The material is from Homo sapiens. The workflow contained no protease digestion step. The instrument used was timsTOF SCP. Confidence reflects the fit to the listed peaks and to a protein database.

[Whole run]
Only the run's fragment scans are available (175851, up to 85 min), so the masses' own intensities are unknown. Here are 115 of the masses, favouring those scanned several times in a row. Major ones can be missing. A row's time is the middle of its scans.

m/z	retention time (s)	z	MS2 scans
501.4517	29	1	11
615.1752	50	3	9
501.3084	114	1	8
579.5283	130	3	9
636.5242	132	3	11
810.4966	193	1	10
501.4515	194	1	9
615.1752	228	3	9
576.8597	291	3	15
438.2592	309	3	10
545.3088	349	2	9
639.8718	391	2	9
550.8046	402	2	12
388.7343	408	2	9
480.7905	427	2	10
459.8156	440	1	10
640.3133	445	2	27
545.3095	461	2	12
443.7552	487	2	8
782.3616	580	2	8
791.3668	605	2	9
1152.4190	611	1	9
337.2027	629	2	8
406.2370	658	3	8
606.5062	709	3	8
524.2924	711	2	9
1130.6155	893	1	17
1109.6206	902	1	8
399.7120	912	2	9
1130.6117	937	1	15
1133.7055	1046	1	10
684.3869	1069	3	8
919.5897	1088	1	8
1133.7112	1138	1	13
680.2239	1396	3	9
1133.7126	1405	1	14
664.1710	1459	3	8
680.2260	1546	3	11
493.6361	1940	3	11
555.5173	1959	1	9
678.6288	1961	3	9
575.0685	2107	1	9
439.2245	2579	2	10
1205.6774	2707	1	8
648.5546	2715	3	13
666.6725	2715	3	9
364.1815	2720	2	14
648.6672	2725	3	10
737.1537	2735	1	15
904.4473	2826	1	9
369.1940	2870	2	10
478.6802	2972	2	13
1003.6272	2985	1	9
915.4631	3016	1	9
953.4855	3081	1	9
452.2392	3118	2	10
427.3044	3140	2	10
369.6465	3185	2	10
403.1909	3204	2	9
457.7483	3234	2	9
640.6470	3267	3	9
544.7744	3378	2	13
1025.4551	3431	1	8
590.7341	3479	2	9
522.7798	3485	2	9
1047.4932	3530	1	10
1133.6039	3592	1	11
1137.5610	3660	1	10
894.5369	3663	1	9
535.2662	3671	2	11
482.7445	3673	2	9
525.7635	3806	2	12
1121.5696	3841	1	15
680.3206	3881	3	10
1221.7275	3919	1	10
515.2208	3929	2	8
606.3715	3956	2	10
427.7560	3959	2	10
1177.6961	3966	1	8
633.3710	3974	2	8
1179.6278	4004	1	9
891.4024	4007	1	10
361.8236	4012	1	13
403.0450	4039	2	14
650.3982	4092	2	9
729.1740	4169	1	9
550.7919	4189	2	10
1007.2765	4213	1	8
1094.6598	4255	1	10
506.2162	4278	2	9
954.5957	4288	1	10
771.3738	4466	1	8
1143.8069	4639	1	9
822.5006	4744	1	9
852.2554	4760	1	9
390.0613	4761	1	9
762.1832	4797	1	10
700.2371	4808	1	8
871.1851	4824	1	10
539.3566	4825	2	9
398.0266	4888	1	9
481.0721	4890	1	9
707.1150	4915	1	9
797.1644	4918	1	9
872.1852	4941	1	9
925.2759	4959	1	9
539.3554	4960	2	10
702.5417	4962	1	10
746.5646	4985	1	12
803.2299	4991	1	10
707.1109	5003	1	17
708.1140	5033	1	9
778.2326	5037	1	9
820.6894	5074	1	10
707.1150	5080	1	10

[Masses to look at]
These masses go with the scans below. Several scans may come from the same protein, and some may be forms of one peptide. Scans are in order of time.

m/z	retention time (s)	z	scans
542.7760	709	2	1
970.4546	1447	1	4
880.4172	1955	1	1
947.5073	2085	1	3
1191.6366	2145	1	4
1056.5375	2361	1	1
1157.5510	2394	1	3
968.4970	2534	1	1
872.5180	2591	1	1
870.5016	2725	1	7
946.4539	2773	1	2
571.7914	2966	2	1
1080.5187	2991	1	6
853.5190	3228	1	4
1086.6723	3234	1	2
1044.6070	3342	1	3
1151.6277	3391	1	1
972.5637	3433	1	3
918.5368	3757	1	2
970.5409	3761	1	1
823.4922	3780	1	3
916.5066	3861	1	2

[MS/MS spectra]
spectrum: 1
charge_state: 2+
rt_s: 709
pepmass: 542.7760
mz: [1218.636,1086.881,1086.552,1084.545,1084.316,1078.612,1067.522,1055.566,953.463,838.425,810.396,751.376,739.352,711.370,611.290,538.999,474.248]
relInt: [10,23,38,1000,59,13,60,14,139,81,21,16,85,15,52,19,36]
Fragment matches: 474.248 (b4); 611.290 (b5); 711.370 (a6); 739.352 (b6); 810.396 (y7-NH3); 838.425 (b7); 953.463 (b8); 1084.545 (p)
Match: RTSEHQVDL [near certain]
From: Rho guanine nucleotide exchange factor 28 (ARHGEF28, Q8N1W1)

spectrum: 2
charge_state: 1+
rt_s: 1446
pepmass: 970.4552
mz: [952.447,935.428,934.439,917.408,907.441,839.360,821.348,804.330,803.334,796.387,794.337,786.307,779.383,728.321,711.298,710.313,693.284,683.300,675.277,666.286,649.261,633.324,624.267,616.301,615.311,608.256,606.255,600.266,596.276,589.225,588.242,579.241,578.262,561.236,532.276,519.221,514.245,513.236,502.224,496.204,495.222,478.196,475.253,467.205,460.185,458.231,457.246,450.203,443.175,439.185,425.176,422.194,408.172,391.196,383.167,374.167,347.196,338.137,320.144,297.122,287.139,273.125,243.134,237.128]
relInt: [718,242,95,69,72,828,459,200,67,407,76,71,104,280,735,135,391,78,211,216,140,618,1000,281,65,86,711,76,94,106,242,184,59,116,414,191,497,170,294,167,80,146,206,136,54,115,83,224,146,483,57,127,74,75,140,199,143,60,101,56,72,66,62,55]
Fragment matches: 273.125 (internal-GQS); 287.139 (internal-TGQ); 338.137 (b3); 347.196 (y3); 374.167 (internal-TGQS); 439.185 (b4); 450.203 (internal-YTGQ); 457.246 (y4-H2O); 458.231 (y4-NH3); 475.253 (y4); 478.196 (b5-H2O); 496.204 (b5); 532.276 (y5); 596.276 (a6); 606.255 (b6-H2O); 615.311 (y6-H2O); 616.301 (y6-NH3); 624.267 (b6); 633.324 (y6); 683.300 (a7); 693.284 (b7-H2O); 711.298 (b7); 796.387 (y7); 821.348 (b8-H2O); 839.360 (b8); 952.447 (p-H2O)
Match: SSYTGQSQL [near certain]
From: Protein transport protein Sec31A (SEC31A, O94979)

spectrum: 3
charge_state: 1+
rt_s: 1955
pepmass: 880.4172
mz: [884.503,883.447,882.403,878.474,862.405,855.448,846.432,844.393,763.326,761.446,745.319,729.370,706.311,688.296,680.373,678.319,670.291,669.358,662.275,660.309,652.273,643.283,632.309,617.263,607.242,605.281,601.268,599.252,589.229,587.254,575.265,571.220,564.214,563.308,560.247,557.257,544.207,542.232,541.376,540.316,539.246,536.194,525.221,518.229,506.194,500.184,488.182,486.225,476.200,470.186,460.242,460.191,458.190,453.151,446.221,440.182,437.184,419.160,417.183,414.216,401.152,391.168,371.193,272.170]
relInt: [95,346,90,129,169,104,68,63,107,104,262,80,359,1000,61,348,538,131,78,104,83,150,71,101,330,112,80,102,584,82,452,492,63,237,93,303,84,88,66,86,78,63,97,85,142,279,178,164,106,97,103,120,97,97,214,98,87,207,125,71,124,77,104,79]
Fragment matches: 391.168 (a4); 401.152 (b4-H2O); 419.160 (b4); 488.182 (b5-H2O); 506.194 (b5); 563.308 (y6); 589.229 (b6-H2O); 607.242 (b6); 660.309 (y7-H2O); 678.319 (y7); 688.296 (b7-H2O); 706.311 (b7); 745.319 (b8-H2O); 763.326 (b8); 862.405 (p-H2O)
Match: AMDTSTVGV [near certain]
From: Protein transport protein Sec31A (SEC31A, O94979)

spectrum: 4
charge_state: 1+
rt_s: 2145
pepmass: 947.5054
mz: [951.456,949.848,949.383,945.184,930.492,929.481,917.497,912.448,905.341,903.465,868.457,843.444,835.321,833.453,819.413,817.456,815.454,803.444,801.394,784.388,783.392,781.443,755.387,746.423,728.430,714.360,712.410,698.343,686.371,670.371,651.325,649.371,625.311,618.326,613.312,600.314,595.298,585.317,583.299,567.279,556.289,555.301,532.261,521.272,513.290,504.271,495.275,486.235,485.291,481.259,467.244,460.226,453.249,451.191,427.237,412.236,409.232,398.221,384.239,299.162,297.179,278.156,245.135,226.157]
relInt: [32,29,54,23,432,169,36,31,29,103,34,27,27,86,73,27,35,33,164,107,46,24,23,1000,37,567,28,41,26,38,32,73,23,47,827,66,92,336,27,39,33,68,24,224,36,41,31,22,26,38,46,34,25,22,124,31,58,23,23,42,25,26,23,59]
Fragment matches: 226.157 (internal-PK); 412.236 (internal-PKW); 427.237 (b4); 513.290 (internal-PKWT); 521.272 (y4); 585.317 (a5); 595.298 (b5-H2O); 600.314 (internal-PKWTS); 613.312 (b5); 649.371 (y5); 686.371 (a6); 714.360 (b6); 746.423 (y6); 801.394 (b7); 815.454 (y7-H2O); 833.453 (y7); 929.481 (p-H2O)
Match: NSPKWTSK [near certain]
From: Matrilysin (MMP7, P09237)

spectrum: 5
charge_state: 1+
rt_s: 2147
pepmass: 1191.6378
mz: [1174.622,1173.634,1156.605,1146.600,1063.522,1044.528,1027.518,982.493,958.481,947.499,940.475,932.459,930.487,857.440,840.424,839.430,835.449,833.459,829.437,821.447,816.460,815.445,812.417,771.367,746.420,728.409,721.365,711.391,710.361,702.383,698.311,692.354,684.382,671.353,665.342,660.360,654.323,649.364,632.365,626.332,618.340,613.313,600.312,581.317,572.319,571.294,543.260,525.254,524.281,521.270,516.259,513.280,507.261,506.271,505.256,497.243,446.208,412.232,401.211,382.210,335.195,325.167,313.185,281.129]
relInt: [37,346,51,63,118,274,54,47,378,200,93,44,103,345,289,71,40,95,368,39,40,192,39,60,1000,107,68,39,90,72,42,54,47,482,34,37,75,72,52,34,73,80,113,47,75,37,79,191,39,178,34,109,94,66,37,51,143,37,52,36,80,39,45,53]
Against scan 4, the neutral mass is about 244.13 Da heavier. The peaks in common include that scan's y4, y5, y6 and y7. Moved by the same mass: that scan's b4 to 671.353 (b6 here), b5 to 857.440 (b7 here), b6 to 958.481 (b8 here).
Fragment matches: 313.185 (internal-SPK); 335.195 (y3); 412.232 (internal-PKW); 446.208 (b4); 513.280 (internal-PKWT); 521.270 (y4); 524.281 (internal-PNSPK); 525.254 (b5-H2O); 543.260 (b5); 600.312 (internal-PKWTS); 649.364 (y5); 654.323 (b6-NH3); 671.353 (b6); 710.361 (internal-PNSPKW); 728.409 (y6-H2O); 746.420 (y6); 815.445 (y7-H2O); 816.460 (y7-H2O iso1); 829.437 (a7); 833.459 (y7); 839.430 (b7-H2O); 840.424 (b7-NH3); 857.440 (b7); 930.487 (y8-NH3); 940.475 (b8-H2O); 947.499 (y8); 958.481 (b8); 1027.518 (b9-H2O); 1044.528 (y9); 1173.634 (p-H2O); 1174.622 (p-NH3)
Match: FPNSPKWTSK [near certain]
From: Matrilysin (MMP7, P09237)

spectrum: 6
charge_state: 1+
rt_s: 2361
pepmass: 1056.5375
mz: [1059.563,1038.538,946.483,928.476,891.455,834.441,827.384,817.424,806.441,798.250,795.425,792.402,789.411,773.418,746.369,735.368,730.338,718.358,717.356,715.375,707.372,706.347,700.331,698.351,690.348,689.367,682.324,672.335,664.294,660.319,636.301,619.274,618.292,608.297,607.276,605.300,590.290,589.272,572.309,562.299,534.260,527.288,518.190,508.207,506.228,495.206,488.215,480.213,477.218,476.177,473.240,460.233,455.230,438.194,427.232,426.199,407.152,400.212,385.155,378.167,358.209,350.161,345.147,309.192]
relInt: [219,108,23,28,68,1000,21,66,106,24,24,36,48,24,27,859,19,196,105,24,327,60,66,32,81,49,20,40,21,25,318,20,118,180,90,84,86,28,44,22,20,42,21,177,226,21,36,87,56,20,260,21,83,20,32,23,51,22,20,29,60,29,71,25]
Fragment matches: 345.147 (internal-TQD); 358.209 (b3); 378.167 (internal-DYV); 407.152 (internal-QDY); 455.230 (b4-H2O); 473.240 (b4); 506.228 (internal-QDYV); 508.207 (internal-TQDY); 608.297 (a5); 618.292 (b5-H2O); 619.274 (b5-NH3); 636.301 (b5); 707.372 (a6); 717.356 (b6-H2O); 718.358 (b6-NH3); 735.368 (b6); 806.441 (a7); 817.424 (b7-NH3); 827.384 (y7); 834.441 (b7); 891.455 (b8); 1038.538 (p-H2O)
Match: KTQDYVVGF [near certain]
From: Thioredoxin domain-containing protein 9 (TXNDC9, O14530)

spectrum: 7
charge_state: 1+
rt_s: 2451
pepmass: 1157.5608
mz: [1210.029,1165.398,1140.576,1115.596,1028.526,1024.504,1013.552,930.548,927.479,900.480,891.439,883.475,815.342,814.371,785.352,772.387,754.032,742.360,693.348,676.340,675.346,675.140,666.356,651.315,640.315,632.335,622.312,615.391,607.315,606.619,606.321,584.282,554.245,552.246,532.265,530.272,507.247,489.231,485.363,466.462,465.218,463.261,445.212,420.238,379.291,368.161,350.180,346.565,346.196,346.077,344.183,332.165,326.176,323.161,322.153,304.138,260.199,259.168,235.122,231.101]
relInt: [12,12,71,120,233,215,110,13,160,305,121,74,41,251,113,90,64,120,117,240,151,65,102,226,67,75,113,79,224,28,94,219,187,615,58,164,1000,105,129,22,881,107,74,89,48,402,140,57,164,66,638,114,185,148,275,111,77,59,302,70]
Fragment matches: 231.101 (b2); 235.122 (internal-PH); 304.138 (internal-SPH-H2O); 322.153 (internal-SPH); 332.165 (internal-YVS-H2O); 344.183 (b3); 350.180 (internal-YVS); 368.161 (y3); 463.261 (internal-LYVS); 465.218 (y4); 507.247 (b4); 552.246 (y5); 606.321 (b5); 651.315 (y6); 675.346 (b6-H2O); 693.348 (b6); 772.387 (b7-H2O); 814.371 (y7); 927.479 (b8); 1024.504 (b9); 1028.526 (y9)
Match: (ac)-STLYVSPHPD [near certain]
From: Valine--tRNA ligase (VARS1, P26640)

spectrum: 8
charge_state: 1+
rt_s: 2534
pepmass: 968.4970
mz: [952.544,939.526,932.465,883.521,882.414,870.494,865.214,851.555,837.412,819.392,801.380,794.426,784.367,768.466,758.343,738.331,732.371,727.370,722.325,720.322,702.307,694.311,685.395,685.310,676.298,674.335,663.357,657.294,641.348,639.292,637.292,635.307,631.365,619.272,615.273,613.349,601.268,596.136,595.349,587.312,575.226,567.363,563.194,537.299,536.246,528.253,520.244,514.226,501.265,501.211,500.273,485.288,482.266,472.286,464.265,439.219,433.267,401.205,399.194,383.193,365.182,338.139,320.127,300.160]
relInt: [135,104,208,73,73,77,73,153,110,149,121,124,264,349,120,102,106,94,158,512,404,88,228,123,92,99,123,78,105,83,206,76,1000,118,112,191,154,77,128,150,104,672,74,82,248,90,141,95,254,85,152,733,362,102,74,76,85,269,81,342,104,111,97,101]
Fragment matches: 300.160 (internal-PTT); 338.139 (b3); 401.205 (internal-PTTT); 433.267 (y4); 500.273 (internal-PTTTV); 536.246 (b5); 613.349 (y6-H2O); 619.272 (b6-H2O); 631.365 (y6); 637.292 (b6); 720.322 (b7-H2O); 738.331 (b7); 794.426 (y7); 819.392 (b8-H2O); 837.412 (b8)
Match: SSYPTTTVL [near certain]
From: Probable E3 ubiquitin-protein ligase HERC1 (HERC1, Q15751)

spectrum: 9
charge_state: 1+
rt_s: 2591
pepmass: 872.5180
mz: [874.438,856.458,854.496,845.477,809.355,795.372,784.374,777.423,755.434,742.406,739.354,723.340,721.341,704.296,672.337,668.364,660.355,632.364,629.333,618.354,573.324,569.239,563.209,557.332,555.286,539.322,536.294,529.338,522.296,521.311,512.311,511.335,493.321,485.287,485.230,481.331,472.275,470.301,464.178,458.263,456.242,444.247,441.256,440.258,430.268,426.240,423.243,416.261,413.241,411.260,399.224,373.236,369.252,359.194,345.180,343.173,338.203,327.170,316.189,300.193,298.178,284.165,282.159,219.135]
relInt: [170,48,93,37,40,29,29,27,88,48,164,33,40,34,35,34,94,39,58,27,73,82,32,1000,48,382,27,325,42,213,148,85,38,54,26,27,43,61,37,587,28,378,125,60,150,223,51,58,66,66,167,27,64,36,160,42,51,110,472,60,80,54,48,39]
Fragment matches: 219.135 (y2); 298.178 (y3-H2O); 300.193 (b3); 316.189 (y3); 345.180 (internal-STGV); 359.194 (internal-LSTG); 430.268 (a5); 458.263 (b5); 472.275 (y5); 529.338 (a6); 539.322 (b6-H2O); 557.332 (b6); 573.324 (y6); 660.355 (y7); 755.434 (b8); 854.496 (p-H2O)
Match: VLSTGVPTV [near certain]
From: Golgi reassembly-stacking protein 2 (GORASP2, Q9H8Y8)

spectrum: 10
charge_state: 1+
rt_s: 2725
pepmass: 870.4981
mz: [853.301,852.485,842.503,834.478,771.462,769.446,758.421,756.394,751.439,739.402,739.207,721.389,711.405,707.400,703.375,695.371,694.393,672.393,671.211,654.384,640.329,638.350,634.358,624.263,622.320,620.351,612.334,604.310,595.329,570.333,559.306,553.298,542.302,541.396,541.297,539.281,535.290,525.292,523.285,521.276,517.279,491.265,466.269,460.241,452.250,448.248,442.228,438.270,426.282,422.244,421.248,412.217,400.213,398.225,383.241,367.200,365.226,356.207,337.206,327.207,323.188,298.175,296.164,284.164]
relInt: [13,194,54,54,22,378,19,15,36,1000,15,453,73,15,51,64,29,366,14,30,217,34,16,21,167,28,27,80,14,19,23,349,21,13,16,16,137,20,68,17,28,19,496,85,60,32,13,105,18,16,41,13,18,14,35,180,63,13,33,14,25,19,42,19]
Fragment matches: 296.164 (b3); 367.200 (b4); 438.270 (a5); 442.228 (internal-PAVSS); 448.248 (b5-H2O); 452.250 (internal-PPAVS); 466.269 (b5); 535.290 (b6-H2O); 539.281 (internal-PPAVSS); 541.297 (internal-PAVSSV); 553.298 (b6); 612.334 (a7); 622.320 (b7-H2O); 640.329 (b7); 654.384 (y7-H2O); 672.393 (y7); 711.405 (a8); 721.389 (b8-H2O); 739.402 (b8); 751.439 (y8-H2O); 769.446 (y8); 852.485 (p-H2O)
Match: TPPAVSSVL [near certain]
From: Golgi reassembly-stacking protein 2 (GORASP2, Q9H8Y8)

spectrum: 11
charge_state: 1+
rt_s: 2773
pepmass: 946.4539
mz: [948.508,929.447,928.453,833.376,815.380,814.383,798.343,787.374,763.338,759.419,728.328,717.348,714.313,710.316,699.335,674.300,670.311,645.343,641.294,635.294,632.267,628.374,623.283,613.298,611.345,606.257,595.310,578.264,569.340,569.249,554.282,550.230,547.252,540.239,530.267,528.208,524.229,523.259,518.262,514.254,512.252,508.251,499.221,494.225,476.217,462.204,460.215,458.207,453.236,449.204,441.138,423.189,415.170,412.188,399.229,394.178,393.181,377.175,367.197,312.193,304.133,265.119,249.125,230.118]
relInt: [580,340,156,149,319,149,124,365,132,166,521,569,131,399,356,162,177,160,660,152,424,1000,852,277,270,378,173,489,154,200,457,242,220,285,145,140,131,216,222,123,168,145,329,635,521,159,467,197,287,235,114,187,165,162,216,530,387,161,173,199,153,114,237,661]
Fragment matches: 230.118 (b2); 393.181 (b3); 394.178 (internal-YTF-H2O); 412.188 (internal-YTF); 423.189 (internal-TFSS); 453.236 (y4); 476.217 (b4-H2O); 494.225 (b4); 499.221 (internal-YTFS); 540.239 (internal-QYTF); 554.282 (y5); 613.298 (a5); 623.283 (b5-H2O); 641.294 (b5); 699.335 (y6-H2O); 710.316 (b6-H2O); 717.348 (y6); 728.328 (b6); 798.343 (b7-NH3); 928.453 (p-H2O)
Match: TQYTFSSI [near certain]
From: FACT complex subunit SSRP1 (SSRP1, Q08945)

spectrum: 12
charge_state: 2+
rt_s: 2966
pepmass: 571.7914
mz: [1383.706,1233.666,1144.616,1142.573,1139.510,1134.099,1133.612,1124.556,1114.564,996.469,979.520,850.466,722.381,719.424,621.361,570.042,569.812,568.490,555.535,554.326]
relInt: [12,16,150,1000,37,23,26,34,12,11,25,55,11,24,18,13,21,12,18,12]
Fragment matches: 719.424 (y6); 850.466 (y7); 979.520 (y8); 996.469 (b8); 1142.573 (p)
Match: YEMVSRVMK [very likely]
From: FACT complex subunit SSRP1 (SSRP1, Q08945)

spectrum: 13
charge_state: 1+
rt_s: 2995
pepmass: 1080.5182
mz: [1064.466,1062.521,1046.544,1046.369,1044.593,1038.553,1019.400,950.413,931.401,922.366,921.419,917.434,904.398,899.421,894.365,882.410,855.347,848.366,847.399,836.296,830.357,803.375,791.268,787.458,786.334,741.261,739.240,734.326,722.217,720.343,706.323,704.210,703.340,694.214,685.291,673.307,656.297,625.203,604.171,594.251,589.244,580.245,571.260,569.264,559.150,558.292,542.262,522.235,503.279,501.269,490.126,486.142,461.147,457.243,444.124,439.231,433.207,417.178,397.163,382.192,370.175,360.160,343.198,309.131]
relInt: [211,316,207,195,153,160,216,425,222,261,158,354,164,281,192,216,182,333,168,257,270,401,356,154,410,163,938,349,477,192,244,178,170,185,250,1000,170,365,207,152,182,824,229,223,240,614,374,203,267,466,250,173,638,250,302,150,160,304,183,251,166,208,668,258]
Fragment matches: 360.160 (internal-PFD); 370.175 (internal-PGNT); 417.178 (internal-PFDG); 501.269 (y5); 558.292 (y6); 571.260 (internal-PFDGPG); 580.245 (b5); 656.297 (y7-NH3); 673.307 (y7); 706.323 (a7); 734.326 (b7); 803.375 (y8-NH3); 830.357 (b8-H2O); 848.366 (b8); 899.421 (y9-H2O); 917.434 (y9); 931.401 (b9-H2O)
Match: YPFDGPGNTL [near certain]
From: Matrilysin (MMP7, P09237)

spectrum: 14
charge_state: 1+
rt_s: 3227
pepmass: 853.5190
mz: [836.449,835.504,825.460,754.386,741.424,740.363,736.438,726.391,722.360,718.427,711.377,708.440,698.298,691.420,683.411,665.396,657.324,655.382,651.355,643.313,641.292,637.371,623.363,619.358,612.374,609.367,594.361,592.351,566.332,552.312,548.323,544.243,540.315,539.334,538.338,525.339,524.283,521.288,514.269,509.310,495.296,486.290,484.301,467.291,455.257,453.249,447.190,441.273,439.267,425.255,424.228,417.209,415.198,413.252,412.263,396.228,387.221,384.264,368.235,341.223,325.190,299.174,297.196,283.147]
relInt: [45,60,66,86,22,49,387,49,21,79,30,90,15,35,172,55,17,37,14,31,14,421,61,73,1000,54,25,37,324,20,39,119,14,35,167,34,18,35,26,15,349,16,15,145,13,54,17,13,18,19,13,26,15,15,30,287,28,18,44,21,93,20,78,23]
Fragment matches: 299.174 (internal-GGLA); 325.190 (internal-PGGL); 341.223 (internal-GLAV); 368.235 (a5); 396.228 (b5); 425.255 (a6); 453.249 (b6); 495.296 (internal-PGGLAV); 538.338 (a7); 539.334 (a7 iso1); 548.323 (b7-H2O); 566.332 (b7); 609.367 (a8); 612.374 (y7); 619.358 (b8-H2O); 637.371 (b8); 683.411 (y8); 708.440 (a9); 718.427 (b9-H2O); 736.438 (b9); 835.504 (p-H2O)
Match: GLAPGGLAVV [near certain]
From: Protein Wiz (WIZ, O95785)

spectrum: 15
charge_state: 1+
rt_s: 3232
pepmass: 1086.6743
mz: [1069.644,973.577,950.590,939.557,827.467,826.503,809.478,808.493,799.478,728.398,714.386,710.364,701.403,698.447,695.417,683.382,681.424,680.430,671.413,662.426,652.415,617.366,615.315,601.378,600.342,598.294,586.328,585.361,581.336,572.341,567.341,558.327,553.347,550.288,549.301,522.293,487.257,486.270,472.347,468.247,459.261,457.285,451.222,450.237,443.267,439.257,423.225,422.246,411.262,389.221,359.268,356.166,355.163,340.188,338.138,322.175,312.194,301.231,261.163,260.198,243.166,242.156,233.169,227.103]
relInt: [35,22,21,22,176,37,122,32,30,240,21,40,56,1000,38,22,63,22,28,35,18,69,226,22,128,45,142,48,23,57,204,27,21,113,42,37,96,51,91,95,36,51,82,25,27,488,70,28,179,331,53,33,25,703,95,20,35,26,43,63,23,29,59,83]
Fragment matches: 227.103 (internal-PE); 233.169 (a2); 260.198 (y2); 261.163 (b2); 322.175 (internal-PEL-H2O); 340.188 (internal-PEL); 355.163 (internal-QPE); 359.268 (y3); 389.221 (b3); 439.257 (internal-PELV); 468.247 (internal-LQPE); 472.347 (y4); 486.270 (b4); 598.294 (b5-NH3); 615.315 (b5); 680.430 (y6-H2O); 681.424 (y6-NH3); 698.447 (y6); 728.398 (b6); 799.478 (a7); 808.493 (y7-H2O); 826.503 (y7); 827.467 (b7); 1069.644 (p-NH3)
Match: FLQPELVKL [near certain]
From: Proteasome activator complex subunit 4 (PSME4, Q14997)

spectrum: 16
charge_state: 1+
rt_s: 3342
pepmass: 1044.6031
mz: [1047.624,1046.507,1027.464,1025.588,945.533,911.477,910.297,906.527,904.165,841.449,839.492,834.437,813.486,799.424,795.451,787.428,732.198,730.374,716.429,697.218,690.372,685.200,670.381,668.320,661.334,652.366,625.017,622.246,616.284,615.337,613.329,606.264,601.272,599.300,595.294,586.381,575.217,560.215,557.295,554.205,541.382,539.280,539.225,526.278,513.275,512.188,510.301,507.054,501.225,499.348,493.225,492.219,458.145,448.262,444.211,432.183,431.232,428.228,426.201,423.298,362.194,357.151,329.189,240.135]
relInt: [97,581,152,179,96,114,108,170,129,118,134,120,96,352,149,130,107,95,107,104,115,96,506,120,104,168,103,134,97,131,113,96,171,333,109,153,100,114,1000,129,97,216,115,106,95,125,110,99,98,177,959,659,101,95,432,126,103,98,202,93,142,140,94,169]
Fragment matches: 426.201 (b4-H2O); 444.211 (b4); 539.280 (b5-H2O); 557.295 (b5); 652.366 (b6-H2O); 670.381 (b6); 716.429 (y6); 799.424 (b7)
Match: SLQDLIEKV [near certain]
From: Protein transport protein Sec31A (SEC31A, O94979)

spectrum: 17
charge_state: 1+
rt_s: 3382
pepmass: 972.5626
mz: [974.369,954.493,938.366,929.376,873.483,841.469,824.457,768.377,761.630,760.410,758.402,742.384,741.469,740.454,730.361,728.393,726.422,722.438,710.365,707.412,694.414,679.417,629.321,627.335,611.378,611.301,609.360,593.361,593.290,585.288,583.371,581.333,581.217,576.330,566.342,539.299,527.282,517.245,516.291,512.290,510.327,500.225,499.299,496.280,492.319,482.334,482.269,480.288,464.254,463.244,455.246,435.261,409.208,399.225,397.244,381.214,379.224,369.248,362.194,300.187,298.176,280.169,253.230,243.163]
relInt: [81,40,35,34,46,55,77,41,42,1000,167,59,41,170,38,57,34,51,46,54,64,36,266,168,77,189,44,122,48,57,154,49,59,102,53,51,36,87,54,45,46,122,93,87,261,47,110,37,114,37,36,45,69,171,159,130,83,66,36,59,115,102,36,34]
Fragment matches: 280.169 (internal-LPS-H2O); 298.176 (internal-LPS); 362.194 (y3); 369.248 (a4); 397.244 (b4); 399.225 (internal-PSIT); 463.244 (y4); 482.334 (a5); 492.319 (b5-H2O); 510.327 (b5); 576.330 (y5); 593.361 (b6-H2O); 611.378 (b6); 629.321 (internal-PSITTE); 694.414 (b7-H2O); 742.384 (y7-H2O); 760.410 (y7); 841.469 (b8); 873.483 (y8)
Match: VLPSITTEI [near certain]
From: Prohibitin 1 (PHB1, P35232)

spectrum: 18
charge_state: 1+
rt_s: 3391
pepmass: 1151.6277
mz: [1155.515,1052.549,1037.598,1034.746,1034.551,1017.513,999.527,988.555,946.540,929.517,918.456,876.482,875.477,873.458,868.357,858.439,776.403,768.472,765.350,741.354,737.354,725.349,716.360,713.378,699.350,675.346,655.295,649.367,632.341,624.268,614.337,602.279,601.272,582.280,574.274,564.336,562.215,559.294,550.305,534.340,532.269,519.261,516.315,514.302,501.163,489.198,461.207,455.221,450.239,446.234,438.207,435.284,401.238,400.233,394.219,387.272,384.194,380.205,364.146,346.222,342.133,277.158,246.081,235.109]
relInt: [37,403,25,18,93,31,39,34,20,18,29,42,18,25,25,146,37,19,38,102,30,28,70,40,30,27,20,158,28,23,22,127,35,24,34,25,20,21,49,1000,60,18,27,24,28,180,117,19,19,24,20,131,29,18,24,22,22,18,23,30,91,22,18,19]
Fragment matches: 277.158 (b2); 342.133 (internal-PED); 346.222 (a3); 387.272 (y3); 455.221 (internal-LPED); 489.198 (internal-PEDF); 534.340 (y4); 602.279 (internal-PEDFI); 632.341 (y5-NH3); 649.367 (y5); 737.354 (a6); 765.350 (b6); 858.439 (y7-NH3); 875.477 (y7); 988.555 (y8); 1017.513 (b8-NH3); 1034.551 (b8)
Match: YLPEDFIRV [near certain]
From: Interleukin-1 receptor-associated kinase-like 2 (IRAK2, O43187)

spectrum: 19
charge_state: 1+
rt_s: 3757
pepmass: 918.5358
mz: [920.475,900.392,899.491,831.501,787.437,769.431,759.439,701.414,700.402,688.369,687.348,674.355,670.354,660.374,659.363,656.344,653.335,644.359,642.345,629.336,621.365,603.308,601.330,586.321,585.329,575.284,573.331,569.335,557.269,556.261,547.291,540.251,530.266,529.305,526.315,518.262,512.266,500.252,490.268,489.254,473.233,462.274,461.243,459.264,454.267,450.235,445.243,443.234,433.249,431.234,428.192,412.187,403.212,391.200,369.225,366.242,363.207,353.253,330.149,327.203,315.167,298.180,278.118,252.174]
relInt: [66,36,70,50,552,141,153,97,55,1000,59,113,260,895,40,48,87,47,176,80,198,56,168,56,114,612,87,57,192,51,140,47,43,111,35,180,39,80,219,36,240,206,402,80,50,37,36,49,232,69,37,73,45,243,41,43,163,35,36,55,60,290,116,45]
Fragment matches: 278.118 (internal-YGG); 298.180 (b3); 327.203 (internal-GGLV); 391.200 (internal-IYGG); 431.234 (internal-PIYG); 433.249 (a4); 443.234 (b4-H2O); 461.243 (b4); 490.268 (a5); 500.252 (b5-H2O); 518.262 (b5); 547.291 (a6); 557.269 (b6-H2O); 575.284 (b6); 601.330 (internal-PIYGGL); 621.365 (y6); 660.374 (a7); 670.354 (b7-H2O); 688.369 (b7); 759.439 (a8); 769.431 (b8-H2O); 787.437 (b8); 831.501 (y8)
Match: SPIYGGLVL [near certain]
From: NADH-ubiquinone oxidoreductase chain 6 (MT-ND6, P03923)

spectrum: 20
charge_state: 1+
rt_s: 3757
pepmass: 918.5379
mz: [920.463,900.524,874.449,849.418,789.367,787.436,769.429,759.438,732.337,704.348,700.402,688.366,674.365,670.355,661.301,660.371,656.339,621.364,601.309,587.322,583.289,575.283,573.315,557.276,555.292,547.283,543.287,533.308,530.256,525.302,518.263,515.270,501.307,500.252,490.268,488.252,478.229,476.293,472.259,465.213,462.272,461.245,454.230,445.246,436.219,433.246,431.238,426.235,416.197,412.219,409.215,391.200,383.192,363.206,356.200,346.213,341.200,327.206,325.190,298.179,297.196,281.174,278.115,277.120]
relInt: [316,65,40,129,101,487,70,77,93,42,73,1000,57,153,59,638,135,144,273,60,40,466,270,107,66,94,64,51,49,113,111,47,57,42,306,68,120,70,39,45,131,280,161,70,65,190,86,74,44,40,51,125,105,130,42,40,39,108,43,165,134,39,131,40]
The same precursor as scan 19 and at about the same time. The peaks in common include that scan's b3, b4, b5, b6, b7, b8 and y6.
Fragment matches: 278.115 (internal-YGG); 298.179 (b3); 327.206 (internal-GGLV); 391.200 (internal-IYGG); 433.246 (a4); 461.245 (b4); 488.252 (internal-PIYGG); 490.268 (a5); 500.252 (b5-H2O); 518.263 (b5); 547.283 (a6); 557.276 (b6-H2O); 575.283 (b6); 621.364 (y6); 660.371 (a7); 670.355 (b7-H2O); 688.366 (b7); 759.438 (a8); 769.429 (b8-H2O); 787.436 (b8); 900.524 (p-H2O)
Match: SPIYGGLVL [near certain]
From: NADH-ubiquinone oxidoreductase chain 6 (MT-ND6, P03923)

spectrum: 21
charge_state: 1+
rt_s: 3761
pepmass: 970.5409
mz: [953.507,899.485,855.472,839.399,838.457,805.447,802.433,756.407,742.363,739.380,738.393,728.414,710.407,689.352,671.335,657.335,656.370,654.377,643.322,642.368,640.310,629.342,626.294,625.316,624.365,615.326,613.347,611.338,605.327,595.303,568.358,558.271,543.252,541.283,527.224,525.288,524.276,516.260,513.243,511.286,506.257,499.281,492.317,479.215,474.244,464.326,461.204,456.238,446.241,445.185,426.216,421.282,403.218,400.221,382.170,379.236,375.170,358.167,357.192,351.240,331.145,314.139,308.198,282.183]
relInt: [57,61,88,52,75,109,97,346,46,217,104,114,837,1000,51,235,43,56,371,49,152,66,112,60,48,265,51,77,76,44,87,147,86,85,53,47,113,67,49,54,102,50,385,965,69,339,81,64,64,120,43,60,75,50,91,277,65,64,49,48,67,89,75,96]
Fragment matches: 282.183 (b3); 308.198 (internal-PLP); 314.139 (internal-PSE); 351.240 (a4); 379.236 (b4); 382.170 (y3); 421.282 (internal-PLPL); 461.204 (y4-H2O); 464.326 (a5); 479.215 (y4); 492.317 (b5); 524.276 (internal-PLPSE); 525.288 (internal-PLPSE iso1); 671.335 (y6-H2O); 689.352 (y6); 802.433 (y7); 805.447 (b8); 899.485 (y8); 953.507 (p-NH3)
Match: APLPLPSEF [near certain]
From: Golgi reassembly-stacking protein 2 (GORASP2, Q9H8Y8)

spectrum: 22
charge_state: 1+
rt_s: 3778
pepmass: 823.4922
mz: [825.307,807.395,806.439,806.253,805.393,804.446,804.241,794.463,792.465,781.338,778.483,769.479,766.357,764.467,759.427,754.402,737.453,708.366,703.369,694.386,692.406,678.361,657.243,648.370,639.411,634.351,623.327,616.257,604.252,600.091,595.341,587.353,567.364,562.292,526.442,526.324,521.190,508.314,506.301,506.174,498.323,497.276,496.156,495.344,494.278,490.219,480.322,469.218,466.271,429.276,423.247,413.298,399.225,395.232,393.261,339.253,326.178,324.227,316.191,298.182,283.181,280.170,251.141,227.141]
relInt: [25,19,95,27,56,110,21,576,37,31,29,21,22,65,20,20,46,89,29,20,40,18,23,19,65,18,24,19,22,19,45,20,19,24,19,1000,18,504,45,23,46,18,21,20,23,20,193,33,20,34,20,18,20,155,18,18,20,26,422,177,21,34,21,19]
Fragment matches: 298.182 (b3); 316.191 (y3); 324.227 (internal-LPL); 395.232 (b4); 429.276 (y4); 480.322 (a5); 508.314 (b5); 526.324 (y5); 595.341 (b6); 639.411 (y6); 692.406 (b7)
Match: SPLPLSPL [near certain]
From: Protein Wiz (WIZ, O95785) (or a close relative)

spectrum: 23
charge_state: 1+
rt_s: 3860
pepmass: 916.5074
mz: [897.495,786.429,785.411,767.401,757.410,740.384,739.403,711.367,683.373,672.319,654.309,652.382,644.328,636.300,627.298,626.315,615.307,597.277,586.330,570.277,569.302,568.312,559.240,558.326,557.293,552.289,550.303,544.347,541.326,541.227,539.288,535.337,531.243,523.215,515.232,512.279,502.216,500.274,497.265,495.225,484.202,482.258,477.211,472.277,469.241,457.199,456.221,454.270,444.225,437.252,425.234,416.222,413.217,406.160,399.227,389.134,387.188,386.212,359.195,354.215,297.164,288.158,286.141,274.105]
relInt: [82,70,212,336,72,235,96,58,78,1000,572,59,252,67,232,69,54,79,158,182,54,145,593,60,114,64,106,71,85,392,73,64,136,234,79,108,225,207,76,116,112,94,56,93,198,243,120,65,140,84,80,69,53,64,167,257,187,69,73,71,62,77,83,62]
Fragment matches: 286.141 (internal-DGL); 359.195 (a3); 387.188 (b3); 399.227 (internal-DGLL); 484.202 (b4-H2O); 502.216 (b4); 531.243 (a5); 541.227 (b5-H2O); 559.240 (b5); 644.328 (a6); 654.309 (b6-H2O); 672.319 (b6); 757.410 (a7); 767.401 (b7-H2O); 785.411 (b7)
Match: EEKDGLLL [likely] / GLDTGDLLL [long shot]
The fragments do not clearly separate these candidates.

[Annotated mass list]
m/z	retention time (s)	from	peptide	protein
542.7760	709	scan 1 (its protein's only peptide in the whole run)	RTSEHQVDL	ARHGEF28 (rests on one peptide)
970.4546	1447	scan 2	SSYTGQSQL	SEC31A
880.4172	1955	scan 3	AMDTSTVGV	SEC31A
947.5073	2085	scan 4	NSPKWTSK	MMP7
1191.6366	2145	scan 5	FPNSPKWTSK	MMP7
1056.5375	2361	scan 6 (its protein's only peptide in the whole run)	KTQDYVVGF	TXNDC9 (rests on one peptide)
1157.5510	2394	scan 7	(ac)-STLYVSPHPD	VARS1
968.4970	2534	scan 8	SSYPTTTVL	HERC1
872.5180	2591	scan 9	VLSTGVPTV	GORASP2
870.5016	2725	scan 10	TPPAVSSVL	GORASP2
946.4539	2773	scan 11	TQYTFSSI	SSRP1
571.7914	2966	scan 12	YEMVSRVMK	SSRP1
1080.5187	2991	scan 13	YPFDGPGNTL	MMP7
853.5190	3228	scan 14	GLAPGGLAVV	WIZ
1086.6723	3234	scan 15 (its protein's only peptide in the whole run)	FLQPELVKL	PSME4 (rests on one peptide)
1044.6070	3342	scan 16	SLQDLIEKV	SEC31A
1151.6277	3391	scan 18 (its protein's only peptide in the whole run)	YLPEDFIRV	IRAK2 (rests on one peptide)
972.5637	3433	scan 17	VLPSITTEI	PHB1
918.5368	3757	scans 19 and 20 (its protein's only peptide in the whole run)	SPIYGGLVL	MT-ND6 (rests on one peptide)
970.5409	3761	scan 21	APLPLPSEF	GORASP2
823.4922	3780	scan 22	SPLPLSPL	WIZ (or a close relative)
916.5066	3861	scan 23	EEKDGLLL (uncertain)	-

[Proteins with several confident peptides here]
- Scans 2, 3 and 16: 3 peptides of Protein transport protein Sec31A (SEC31A, O94979). These scans cover residues 716-724, 736-744 and 917-925 of its 1220 residues.
- Scans 4, 5 and 13: 3 peptides of Matrilysin (MMP7, P09237). These scans cover residues 98-107 and 167-176 of its 267 residues.
- Scans 9, 10 and 21: 3 peptides of Golgi reassembly-stacking protein 2 (GORASP2, Q9H8Y8). These scans cover residues 264-279 and 356-364 of its 452 residues.
- Scans 11 and 12: 2 peptides of FACT complex subunit SSRP1 (SSRP1, Q08945). These scans cover residues 311-319 and 399-406 of its 709 residues.
- Scans 14 and 22: 2 peptides of Protein Wiz (WIZ, O95785). These scans cover residues 1309-1316 and 1482-1491 of its 1651 residues. 1 of the peptides could also come from a close relative.